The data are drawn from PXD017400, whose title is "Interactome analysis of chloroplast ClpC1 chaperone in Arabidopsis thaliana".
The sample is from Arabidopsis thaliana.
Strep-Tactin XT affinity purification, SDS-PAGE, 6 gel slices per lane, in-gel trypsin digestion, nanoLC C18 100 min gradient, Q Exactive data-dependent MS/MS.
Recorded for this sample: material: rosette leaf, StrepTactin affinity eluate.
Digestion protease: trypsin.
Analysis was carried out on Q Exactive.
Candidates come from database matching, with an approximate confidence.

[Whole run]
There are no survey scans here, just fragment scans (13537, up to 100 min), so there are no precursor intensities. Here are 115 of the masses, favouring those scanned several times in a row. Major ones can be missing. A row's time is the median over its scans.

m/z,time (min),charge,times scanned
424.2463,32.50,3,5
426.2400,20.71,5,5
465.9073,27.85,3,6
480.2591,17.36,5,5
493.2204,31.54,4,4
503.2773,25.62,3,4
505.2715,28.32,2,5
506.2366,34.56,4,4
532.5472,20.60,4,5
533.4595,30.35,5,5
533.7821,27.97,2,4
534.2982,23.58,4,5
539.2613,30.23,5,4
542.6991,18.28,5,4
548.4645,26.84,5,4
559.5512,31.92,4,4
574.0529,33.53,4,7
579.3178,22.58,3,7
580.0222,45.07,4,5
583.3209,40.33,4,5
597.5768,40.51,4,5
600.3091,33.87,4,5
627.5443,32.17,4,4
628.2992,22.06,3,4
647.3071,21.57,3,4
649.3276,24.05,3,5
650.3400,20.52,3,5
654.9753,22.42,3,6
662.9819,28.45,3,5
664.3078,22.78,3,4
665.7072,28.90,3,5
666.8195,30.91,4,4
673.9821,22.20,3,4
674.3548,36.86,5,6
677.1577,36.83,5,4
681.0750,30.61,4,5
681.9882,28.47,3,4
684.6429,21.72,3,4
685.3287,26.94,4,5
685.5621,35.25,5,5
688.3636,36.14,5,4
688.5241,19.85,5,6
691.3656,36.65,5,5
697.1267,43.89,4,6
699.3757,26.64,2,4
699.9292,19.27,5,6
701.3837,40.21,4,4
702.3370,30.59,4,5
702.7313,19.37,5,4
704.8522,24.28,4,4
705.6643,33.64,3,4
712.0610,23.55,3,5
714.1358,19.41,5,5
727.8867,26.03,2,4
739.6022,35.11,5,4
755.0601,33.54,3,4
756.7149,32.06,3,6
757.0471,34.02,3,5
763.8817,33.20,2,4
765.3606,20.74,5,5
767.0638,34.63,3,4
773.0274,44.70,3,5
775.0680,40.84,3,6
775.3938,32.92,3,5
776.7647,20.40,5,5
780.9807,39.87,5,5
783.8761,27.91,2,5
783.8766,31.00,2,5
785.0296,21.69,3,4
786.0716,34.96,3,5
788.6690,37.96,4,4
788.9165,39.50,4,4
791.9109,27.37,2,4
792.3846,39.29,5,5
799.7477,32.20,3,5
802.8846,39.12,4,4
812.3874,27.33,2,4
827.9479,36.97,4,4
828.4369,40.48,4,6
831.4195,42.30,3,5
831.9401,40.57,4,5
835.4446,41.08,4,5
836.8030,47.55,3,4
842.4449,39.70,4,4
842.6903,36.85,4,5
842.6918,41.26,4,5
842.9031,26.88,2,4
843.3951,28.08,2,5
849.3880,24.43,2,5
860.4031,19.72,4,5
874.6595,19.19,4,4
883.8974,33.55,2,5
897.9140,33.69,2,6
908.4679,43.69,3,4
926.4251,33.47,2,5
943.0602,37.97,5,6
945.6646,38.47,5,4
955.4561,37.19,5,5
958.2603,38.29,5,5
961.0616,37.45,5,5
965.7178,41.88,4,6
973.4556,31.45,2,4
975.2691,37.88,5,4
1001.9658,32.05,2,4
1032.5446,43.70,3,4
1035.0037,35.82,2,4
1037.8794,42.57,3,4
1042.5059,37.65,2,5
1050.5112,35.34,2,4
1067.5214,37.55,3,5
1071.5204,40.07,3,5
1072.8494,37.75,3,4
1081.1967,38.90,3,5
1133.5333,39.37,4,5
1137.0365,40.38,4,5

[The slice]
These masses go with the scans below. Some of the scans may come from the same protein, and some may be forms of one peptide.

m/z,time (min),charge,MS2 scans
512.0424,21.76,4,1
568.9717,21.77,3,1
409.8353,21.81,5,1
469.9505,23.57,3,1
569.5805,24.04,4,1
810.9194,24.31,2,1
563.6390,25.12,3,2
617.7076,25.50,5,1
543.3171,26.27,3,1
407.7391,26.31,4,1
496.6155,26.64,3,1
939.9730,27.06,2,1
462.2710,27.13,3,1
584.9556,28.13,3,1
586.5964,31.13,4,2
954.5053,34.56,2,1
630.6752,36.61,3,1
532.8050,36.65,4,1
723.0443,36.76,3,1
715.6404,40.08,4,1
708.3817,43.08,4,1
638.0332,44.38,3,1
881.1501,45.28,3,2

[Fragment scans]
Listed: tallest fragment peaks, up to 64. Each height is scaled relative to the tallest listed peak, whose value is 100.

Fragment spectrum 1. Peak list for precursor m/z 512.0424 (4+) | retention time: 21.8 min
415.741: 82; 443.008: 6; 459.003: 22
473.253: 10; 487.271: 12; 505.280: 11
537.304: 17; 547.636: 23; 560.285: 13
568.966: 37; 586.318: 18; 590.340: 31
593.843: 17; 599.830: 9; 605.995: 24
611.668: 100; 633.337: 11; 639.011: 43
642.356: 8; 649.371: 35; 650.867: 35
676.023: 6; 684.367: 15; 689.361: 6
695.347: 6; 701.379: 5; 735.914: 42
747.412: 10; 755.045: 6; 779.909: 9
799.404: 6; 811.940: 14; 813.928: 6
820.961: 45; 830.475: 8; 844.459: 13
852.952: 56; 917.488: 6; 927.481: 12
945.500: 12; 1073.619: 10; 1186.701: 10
ID: VLKSM[Oxidation]GINLKDARVEVEK
P(correct): 99%
Annotation:
415.741  y7++
459.003  y16++++
473.253  y8++
487.271  y17++++
537.304  y9++
568.966  y15+++
593.843  y10++
599.830  b11-NH3++
611.668  y16+++
642.356  y11-NH3++
649.371  y17+++
650.867  y11++
735.914  y13++
830.475  y7
852.952  y15++
927.481  y8-H2O
945.500  y8

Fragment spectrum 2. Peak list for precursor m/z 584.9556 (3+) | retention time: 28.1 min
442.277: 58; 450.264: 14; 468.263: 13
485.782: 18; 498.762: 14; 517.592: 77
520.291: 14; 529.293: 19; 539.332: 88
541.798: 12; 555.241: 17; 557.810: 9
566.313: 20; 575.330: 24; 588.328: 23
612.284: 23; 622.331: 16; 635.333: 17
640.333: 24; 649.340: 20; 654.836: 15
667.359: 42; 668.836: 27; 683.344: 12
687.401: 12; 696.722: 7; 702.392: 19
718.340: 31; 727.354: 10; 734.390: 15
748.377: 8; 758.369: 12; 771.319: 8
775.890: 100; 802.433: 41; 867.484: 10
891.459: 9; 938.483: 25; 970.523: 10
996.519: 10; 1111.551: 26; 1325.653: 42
ID: TTPQDVDESIC[Carbamidomethyl]K[Methyl]FAK
P(correct): 80%
Lower-ranked matches: TTPQDVDESIC[Carbamidomethyl]KFAK[Methyl] [5%]
Annotation for the first candidate:
498.762  y8++
517.592  y13+++
555.241  internal PQDVD
667.359  y5
718.340  y12-H2O++
727.354  y12++
775.890  y13++
867.484  y7
996.519  y8
1111.551  y9
1325.653  y11

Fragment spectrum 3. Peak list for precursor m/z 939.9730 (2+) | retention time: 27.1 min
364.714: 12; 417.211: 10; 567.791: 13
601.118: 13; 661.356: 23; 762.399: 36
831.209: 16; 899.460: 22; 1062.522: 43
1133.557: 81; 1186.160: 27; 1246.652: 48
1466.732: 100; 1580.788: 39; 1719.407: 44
ID: ANLNGYLAYHTGQSLEK
P(correct): 99%
Annotation:
661.356  y6
762.399  y7
899.460  y8
1062.522  y9
1133.557  y10
1246.652  y11
1466.732  y13
1580.788  y14

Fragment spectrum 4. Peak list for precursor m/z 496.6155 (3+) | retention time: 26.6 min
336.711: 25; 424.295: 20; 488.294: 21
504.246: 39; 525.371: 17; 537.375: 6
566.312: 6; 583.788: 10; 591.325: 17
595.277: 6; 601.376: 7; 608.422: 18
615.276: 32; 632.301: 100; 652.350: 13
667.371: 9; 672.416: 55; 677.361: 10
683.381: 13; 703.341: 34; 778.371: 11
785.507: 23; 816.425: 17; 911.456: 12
ID: AIKVIM[Oxidation]LAQEEAR
P(correct): 99%
Annotation:
336.711  b6++
488.294  internal KVIM[Oxidation]
504.246  y4
525.371  b5
615.276  y5-NH3
632.301  y5
652.350  y11++
672.416  b6
703.341  y6
785.507  b7
816.425  y7

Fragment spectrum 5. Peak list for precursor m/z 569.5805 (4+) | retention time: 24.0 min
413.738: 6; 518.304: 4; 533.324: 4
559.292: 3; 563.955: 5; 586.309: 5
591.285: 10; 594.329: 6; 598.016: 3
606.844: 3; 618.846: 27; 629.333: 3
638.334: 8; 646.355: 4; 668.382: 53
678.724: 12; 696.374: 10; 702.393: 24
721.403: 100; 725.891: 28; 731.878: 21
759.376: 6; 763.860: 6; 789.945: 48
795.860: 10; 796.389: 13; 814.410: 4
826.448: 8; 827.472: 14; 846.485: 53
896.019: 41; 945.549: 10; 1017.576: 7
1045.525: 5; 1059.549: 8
ID: IGAGSVVLKDVPPRTTAVGNPAR
P(correct): 90%
Annotation:
618.846  y12++
668.382  y13++
678.724  y20+++
702.393  y21+++
721.403  y22+++
725.891  y14++
789.945  y15++
846.485  y16++
896.019  y17++
945.549  y18++
1017.576  y20++

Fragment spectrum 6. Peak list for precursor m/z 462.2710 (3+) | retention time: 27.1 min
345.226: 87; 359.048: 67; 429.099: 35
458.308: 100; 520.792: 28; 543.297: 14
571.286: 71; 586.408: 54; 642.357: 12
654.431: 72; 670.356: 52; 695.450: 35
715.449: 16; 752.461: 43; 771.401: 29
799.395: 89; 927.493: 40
ID: DARVEVEKIIGR
P(correct): 90%
Annotation:
345.226  y3
458.308  y4
520.792  b9++
571.286  b5
586.408  y5
642.357  a6
670.356  b6
715.449  y6
771.401  a7
799.395  b7
927.493  b8

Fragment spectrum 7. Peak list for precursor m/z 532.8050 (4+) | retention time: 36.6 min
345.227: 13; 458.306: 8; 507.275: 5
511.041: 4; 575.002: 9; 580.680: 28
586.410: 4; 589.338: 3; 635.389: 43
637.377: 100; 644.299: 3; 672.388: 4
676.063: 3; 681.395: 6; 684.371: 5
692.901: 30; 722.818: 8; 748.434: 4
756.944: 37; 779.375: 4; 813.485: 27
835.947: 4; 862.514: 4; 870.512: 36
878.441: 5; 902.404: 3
Compared with scan 6, this peptide measures about 743.40 Da heavier. The peaks in common include that scan's y3, y4 and y5.
ID: SMGINLKDARVEVEKIIGR
P(correct): 99%
Annotation:
345.227  y3
458.306  y4
580.680  y15+++
586.410  y5
635.389  y11++
637.377  y17+++
692.901  y12++
748.434  y13-NH3++
756.944  y13++
813.485  y14++
835.947  b15++
870.512  y15++

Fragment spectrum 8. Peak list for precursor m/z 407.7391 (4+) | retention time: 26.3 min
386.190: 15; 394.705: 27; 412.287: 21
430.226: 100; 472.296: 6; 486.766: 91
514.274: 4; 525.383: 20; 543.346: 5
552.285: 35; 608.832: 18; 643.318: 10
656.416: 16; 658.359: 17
ID: AIKVIMLAQEEARR
P(correct): 90%
Annotation:
386.190  y6-NH3++
394.705  y6++
412.287  b4
430.226  y7++
472.296  internal KVIM
486.766  y8++
514.274  y4-NH3
525.383  b5
552.285  y9++
608.832  y10++
643.318  y5-NH3
656.416  b6
658.359  y11++

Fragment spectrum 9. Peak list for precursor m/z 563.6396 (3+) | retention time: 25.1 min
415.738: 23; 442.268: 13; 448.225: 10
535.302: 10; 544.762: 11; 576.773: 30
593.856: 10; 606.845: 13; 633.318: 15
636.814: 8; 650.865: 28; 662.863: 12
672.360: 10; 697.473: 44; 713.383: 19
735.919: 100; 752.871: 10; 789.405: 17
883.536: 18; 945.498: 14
Against scan 1, the neutral mass is about 356.24 Da lighter. The peaks in common include that scan's y7++, y8, y11++ and y13++.
ID: SMGINLKDARVEVEK
P(correct): 90%
Annotation:
415.738  y7++
650.865  y11++
735.919  y13++
945.498  y8

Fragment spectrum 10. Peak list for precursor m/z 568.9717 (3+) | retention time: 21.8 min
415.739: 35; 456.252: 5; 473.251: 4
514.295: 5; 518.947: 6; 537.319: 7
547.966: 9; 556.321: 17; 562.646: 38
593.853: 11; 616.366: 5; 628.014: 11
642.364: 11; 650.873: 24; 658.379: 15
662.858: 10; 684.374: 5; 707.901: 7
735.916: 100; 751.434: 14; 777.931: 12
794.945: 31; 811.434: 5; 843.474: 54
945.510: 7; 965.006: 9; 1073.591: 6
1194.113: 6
Relative to scan 9, this peptide measures about 16.00 Da heavier. Recurring here: scan 9's y7++, y8, y11++ and y13++.
ID: SM[Oxidation]GINLKDARVEVEK
P(correct): 90%
Annotation:
415.739  y7++
473.251  y8++
593.853  y10++
642.364  y11-NH3++
650.873  y11++
735.916  y13++
811.434  b8-CH4SO
945.510  y8
1073.591  y9

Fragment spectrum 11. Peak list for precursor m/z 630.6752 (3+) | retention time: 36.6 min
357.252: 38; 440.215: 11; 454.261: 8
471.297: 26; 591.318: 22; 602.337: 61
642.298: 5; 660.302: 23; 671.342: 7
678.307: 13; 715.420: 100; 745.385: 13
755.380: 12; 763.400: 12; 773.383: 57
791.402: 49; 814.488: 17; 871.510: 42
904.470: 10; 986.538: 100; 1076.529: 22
ID: EAKEYGLIDGVIMNPLK
P(correct): 99%
Annotation:
357.252  y3
440.215  b4-H2O
471.297  y4
602.337  y5
660.302  b6-H2O
678.307  b6
715.420  y6
763.400  a7
773.383  b7-H2O
791.402  b7
814.488  y7
871.510  y8
986.538  y9
1076.529  b10

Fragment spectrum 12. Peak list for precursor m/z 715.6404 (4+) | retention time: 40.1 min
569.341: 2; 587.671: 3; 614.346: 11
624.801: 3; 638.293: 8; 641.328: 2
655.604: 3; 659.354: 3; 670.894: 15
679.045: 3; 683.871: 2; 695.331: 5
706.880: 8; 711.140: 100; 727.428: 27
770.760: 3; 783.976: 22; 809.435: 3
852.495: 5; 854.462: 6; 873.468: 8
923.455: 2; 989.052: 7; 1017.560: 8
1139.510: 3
ID: QLGHNYIGSE[Carbamidomethyl]HLLLGLLREGEGVAAR
P(correct): 35%
Annotation:
614.346  y12++
638.293  b11-H2O++
659.354  y7
670.894  y13++
695.331  b6-H2O
711.140  precursor-H2O++++
727.428  y14++
770.760  y21+++
783.976  y15++
852.495  y16++
854.462  y23+++
873.468  y24+++
989.052  y18++
1017.560  y19++
1139.510  b10-NH3

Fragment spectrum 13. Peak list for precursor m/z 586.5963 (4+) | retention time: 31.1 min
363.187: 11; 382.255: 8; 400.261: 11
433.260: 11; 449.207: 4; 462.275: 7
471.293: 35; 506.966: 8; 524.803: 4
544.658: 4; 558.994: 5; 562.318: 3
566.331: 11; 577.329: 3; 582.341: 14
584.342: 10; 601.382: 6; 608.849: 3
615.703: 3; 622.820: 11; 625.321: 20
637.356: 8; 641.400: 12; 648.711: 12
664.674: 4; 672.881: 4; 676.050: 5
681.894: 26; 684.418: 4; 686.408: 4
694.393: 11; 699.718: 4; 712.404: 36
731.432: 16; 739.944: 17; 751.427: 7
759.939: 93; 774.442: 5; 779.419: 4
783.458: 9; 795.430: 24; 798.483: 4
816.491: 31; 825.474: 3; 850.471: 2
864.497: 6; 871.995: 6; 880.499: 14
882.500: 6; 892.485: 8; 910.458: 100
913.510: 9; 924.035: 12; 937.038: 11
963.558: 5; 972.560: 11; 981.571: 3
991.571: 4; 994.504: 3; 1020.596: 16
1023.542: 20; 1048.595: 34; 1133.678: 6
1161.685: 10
ID: KGLTPSQIGVILRDSHGIPQVK
P(correct): 99%
Annotation:
400.261  b4
471.293  y4
506.966  y14+++
544.658  y15+++
566.331  b6-H2O
582.341  precursor-NH3++++
584.342  b6
641.400  y6
648.711  y18+++
672.881  y12-H2O++
681.894  y12++
694.393  b7-H2O
712.404  b7
731.432  y13++
739.944  b14++
751.427  y14-NH3++
759.939  y14++
774.442  b15-H2O++
783.458  b15++
816.491  y15++
825.474  b8
864.497  b9-H2O
871.995  b17-NH3++
880.499  b17++
882.500  b9
924.035  y17++
937.038  b18++
963.558  b10-H2O
972.560  y18++
981.571  b10

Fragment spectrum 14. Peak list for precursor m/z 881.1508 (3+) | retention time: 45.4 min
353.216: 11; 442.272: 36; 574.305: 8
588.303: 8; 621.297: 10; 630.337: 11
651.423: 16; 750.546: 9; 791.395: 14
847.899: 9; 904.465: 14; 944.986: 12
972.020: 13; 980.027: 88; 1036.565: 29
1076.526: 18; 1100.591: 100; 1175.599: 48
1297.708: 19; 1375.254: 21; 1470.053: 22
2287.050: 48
ID: EAKEYGLIDGVIM[Oxidation]NPLKALQPLAAA
P(correct): 90%
Annotation:
442.272  y5
588.303  b11++
621.297  b5
651.423  internal PLKALQ
791.395  b7
904.465  b8
980.027  b18++
1036.565  b19++
1076.526  b10
1100.591  b20++
1175.599  b11

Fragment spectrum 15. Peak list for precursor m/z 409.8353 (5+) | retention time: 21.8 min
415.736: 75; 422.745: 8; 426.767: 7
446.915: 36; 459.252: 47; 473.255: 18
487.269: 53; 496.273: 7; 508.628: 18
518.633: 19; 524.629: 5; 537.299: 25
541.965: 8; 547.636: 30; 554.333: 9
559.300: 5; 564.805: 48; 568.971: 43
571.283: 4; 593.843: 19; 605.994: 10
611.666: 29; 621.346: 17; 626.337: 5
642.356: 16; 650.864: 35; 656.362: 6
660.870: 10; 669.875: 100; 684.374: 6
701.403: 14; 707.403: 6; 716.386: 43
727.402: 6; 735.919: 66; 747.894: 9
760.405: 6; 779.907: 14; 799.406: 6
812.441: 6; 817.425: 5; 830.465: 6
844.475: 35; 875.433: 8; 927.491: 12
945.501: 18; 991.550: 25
Same neutral mass as scan 1, at another charge and at about the same time. Recurring here: that scan's y8, y8++, y9++, y10++, y11++, y13++, y15+++ and y16+++.
ID: VLKSM[Oxidation]GINLKDARVEVEK
P(correct): 99%
Annotation:
415.736  y7++
473.255  y8++
537.299  y9++
568.971  y15+++
593.843  y10++
611.666  y16+++
642.356  y11-NH3++
650.864  y11++
707.403  y12++
727.402  y13-NH3++
735.919  y13++
830.465  y7
927.491  y8-H2O
945.501  y8

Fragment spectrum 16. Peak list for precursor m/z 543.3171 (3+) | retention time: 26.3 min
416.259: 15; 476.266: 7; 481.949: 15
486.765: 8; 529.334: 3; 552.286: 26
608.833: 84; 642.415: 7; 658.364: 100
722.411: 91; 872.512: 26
The same neutral mass as scan 8, in a different charge state and at about the same time. Recurring here: scan 8's y8++, y9++, y10++ and y11++.
ID: AIKVIMLAQEEARR
P(correct): 90%
Annotation:
486.765  y8++
552.286  y9++
608.833  y10++
658.364  y11++
722.411  y12++

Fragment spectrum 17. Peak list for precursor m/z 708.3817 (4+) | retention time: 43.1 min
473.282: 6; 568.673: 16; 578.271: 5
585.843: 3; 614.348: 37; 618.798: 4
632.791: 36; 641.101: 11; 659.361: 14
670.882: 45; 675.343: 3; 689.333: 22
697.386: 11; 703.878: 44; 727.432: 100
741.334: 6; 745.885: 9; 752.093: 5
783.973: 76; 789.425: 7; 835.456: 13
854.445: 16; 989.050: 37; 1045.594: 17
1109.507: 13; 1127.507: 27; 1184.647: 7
ID: [Formyl]-QLGHNYIGSEHLLLGLLREGEGVAAR
P(correct): 40%
Annotation:
473.282  y5
568.673  y16+++
578.271  b5
585.843  y11++
614.348  y12++
632.791  b11++
641.101  y24++++
670.882  y13++
689.333  b12++
697.386  y20+++
703.878  precursor-H2O++++
727.432  y14++
741.334  b6
745.885  b13++
783.973  y15++
835.456  y23+++
854.445  y24+++
989.050  y19++
1045.594  y20++
1109.507  b10-H2O
1127.507  b10

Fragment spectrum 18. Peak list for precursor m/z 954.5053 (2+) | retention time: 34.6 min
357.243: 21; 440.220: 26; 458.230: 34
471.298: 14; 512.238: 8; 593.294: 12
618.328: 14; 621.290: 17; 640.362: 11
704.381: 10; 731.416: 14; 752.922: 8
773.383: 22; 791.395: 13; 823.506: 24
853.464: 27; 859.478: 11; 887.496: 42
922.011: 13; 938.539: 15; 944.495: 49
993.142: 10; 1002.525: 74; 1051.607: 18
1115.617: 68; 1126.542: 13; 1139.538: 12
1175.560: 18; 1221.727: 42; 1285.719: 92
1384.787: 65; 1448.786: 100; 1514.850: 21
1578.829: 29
ID: EAKEYGLIDGVIM[Oxidation]NPLK selected as M+2
P(correct): 90%
Annotation:
440.220  b4-H2O
458.230  b4
471.298  y4
593.294  a5
618.328  y5
621.290  b5
731.416  y6
773.383  b7-H2O
791.395  b7
823.506  y8-CH4SO
853.464  y15++
887.496  y8
938.539  y9-CH4SO
944.495  precursor-H2O++
1002.525  y9
1115.617  y10
1221.727  y12-CH4SO
1285.719  y12
1384.787  y13-CH4SO
1448.786  y13

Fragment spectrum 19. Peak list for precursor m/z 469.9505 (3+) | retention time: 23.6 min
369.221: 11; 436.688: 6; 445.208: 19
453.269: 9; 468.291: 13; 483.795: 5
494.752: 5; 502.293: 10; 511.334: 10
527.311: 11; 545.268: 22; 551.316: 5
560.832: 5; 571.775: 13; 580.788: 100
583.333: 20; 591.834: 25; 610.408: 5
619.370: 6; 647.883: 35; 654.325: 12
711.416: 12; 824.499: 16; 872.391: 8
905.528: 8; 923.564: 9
ID: IGAGSVVLKDVPPR
P(correct): 99%
Annotation:
369.221  y3
468.291  y4
619.370  y12++
647.883  y13++
711.416  y6
824.499  y7
923.564  y8

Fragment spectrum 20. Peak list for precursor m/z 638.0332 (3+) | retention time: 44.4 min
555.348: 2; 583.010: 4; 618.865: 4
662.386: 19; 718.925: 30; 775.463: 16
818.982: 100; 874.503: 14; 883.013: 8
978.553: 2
ID: FQSIISQLFQYRIIR
P(correct): 90%
Annotation:
618.865  y9++
662.386  y10++
718.925  y11++
775.463  y12++
818.982  y13++
874.503  y14-NH3++
883.013  y14++
978.553  y7-NH3

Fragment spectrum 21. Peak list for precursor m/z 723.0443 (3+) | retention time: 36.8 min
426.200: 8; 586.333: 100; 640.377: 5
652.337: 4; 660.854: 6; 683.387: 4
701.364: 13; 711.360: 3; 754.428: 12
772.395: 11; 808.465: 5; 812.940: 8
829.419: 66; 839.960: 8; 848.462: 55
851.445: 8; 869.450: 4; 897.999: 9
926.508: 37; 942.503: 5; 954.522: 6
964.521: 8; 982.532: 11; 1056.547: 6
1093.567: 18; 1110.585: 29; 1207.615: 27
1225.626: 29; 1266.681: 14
ID: EGEGVAARVLENLGADPSNIR
P(correct): 99%
Annotation:
586.333  y5
660.854  b13-H2O++
701.364  y6
772.395  y7
812.940  y15++
829.419  y8
848.462  y16++
851.445  b9-H2O
869.450  b9
897.999  y17++
926.508  y18++
942.503  y9
964.521  b10-H2O
982.532  b10
1056.547  y10
1093.567  b11-H2O
1207.615  b12-H2O
1225.626  b12

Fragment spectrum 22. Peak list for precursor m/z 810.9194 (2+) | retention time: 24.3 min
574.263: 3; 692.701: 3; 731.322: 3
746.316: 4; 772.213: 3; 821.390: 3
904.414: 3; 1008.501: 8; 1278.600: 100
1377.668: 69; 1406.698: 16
ID: TLESQETRAFDVPK
P(correct): 60%
Annotation:
1278.600  b11
1377.668  b12
1406.698  y12

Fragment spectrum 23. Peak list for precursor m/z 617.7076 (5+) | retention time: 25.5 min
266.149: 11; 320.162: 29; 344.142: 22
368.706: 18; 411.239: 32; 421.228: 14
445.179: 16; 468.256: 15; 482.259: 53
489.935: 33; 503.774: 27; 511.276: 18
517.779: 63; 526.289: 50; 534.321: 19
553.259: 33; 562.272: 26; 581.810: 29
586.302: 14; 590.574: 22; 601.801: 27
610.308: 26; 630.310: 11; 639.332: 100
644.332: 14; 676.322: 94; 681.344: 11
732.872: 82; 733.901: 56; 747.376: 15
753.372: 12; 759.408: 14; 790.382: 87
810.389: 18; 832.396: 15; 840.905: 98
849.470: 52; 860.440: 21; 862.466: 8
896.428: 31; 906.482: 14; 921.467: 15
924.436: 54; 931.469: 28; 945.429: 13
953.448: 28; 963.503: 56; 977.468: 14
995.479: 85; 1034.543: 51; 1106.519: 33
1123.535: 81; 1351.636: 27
ID: IM[Oxidation]IHQPLGGAQGGQTDIDIQANEM[Oxidation]LHHK
P(correct): 99%
Annotation:
320.162  b5++
421.228  y3
482.259  b9++
511.276  b4
517.779  b10++
534.321  y4
553.259  y9-H2O++
562.272  y9++
581.810  b11++
601.801  b12-NH3++
610.308  b12++
630.310  b13-NH3++
639.332  b5
676.322  y11++
681.344  y5
732.872  y12++
753.372  b15++
790.382  y13++
810.389  y6
832.396  y14-NH3++
840.905  y14++
849.470  b7
860.440  y7-CH4SO
896.428  y15-NH3++
906.482  b8
924.436  y7
931.469  y8-CH4SO
953.448  y17-NH3++
963.503  b9
977.468  y8-H2O
995.479  y8
1034.543  b10
1106.519  y9-NH3
1123.535  y9
1351.636  y11

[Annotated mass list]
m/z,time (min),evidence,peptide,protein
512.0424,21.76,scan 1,VLKSM[Oxidation]GINLKDARVEVEK,CLPC1
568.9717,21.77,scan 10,SM[Oxidation]GINLKDARVEVEK,CLPC1
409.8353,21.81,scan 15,VLKSM[Oxidation]GINLKDARVEVEK,CLPC1
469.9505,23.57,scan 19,IGAGSVVLKDVPPR,SAT3
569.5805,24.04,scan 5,IGAGSVVLKDVPPRTTAVGNPAR,SAT3
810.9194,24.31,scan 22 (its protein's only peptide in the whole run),TLESQETRAFDVPK (uncertain),"CYP20-3, if the peptide is right (rests on one peptide)"
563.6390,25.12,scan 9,SMGINLKDARVEVEK,CLPC1
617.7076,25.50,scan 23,IM[Oxidation]IHQPLGGAQGGQTDIDIQANEM[Oxidation]LHHK,CLPP5
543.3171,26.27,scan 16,AIKVIMLAQEEARR,CLPC1
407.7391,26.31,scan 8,AIKVIMLAQEEARR,CLPC1
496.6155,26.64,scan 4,AIKVIM[Oxidation]LAQEEAR,CLPC1
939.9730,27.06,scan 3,ANLNGYLAYHTGQSLEK,CLPP5
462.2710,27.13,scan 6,DARVEVEKIIGR,CLPC1
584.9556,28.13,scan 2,TTPQDVDESIC[Carbamidomethyl]K[Methyl]FAK (site uncertain),RPS13A
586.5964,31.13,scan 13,KGLTPSQIGVILRDSHGIPQVK,RPS13A (or a close relative)
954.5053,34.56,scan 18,EAKEYGLIDGVIM[Oxidation]NPLK selected as M+2,CLPP5
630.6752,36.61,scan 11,EAKEYGLIDGVIMNPLK,CLPP5
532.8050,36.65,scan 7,SMGINLKDARVEVEKIIGR,CLPC1
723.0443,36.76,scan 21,EGEGVAARVLENLGADPSNIR,CLPC1 (or a close relative)
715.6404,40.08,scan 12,QLGHNYIGSE[Carbamidomethyl]HLLLGLLREGEGVAAR (only a guess),"CLPC1 (or a close relative), if the peptide is right"
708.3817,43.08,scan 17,[Formyl]-QLGHNYIGSEHLLLGLLREGEGVAAR (only a guess),"CLPC1 (or a close relative), if the peptide is right"
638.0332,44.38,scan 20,FQSIISQLFQYRIIR,CLPP5
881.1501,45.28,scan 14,EAKEYGLIDGVIM[Oxidation]NPLKALQPLAAA,CLPP5

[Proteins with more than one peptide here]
- Scans 1, 4, 6, 7, 8, 9, 10, 15, 16 and 21: 7 peptides of Chaperone protein ClpC1, chloroplastic (CLPC1, Q9FI56). These scans cover residues 102-115, 141-162 and 208-228 of its 929 residues. 1 of the peptides could also come from a close relative. Scans 12 and 17 may belong here too.
- Scans 2 and 13: 2 peptides of Small ribosomal subunit protein uS15z (RPS13A, P59223). These scans cover residues 28-64 of its 151 residues. 1 of the peptides could also come from a close relative.
- Scans 3, 11, 14, 18, 20 and 23: 5 peptides of ATP-dependent Clp protease proteolytic subunit 5, chloroplastic (CLPP5, Q9S834). These scans cover residues 112-126, 215-259 and 274-298 of its 298 residues.
- Scans 5 and 19: 2 peptides of Serine acetyltransferase 3, mitochondrial (SAT3, Q39218). These scans cover residues 336-358 of its 391 residues.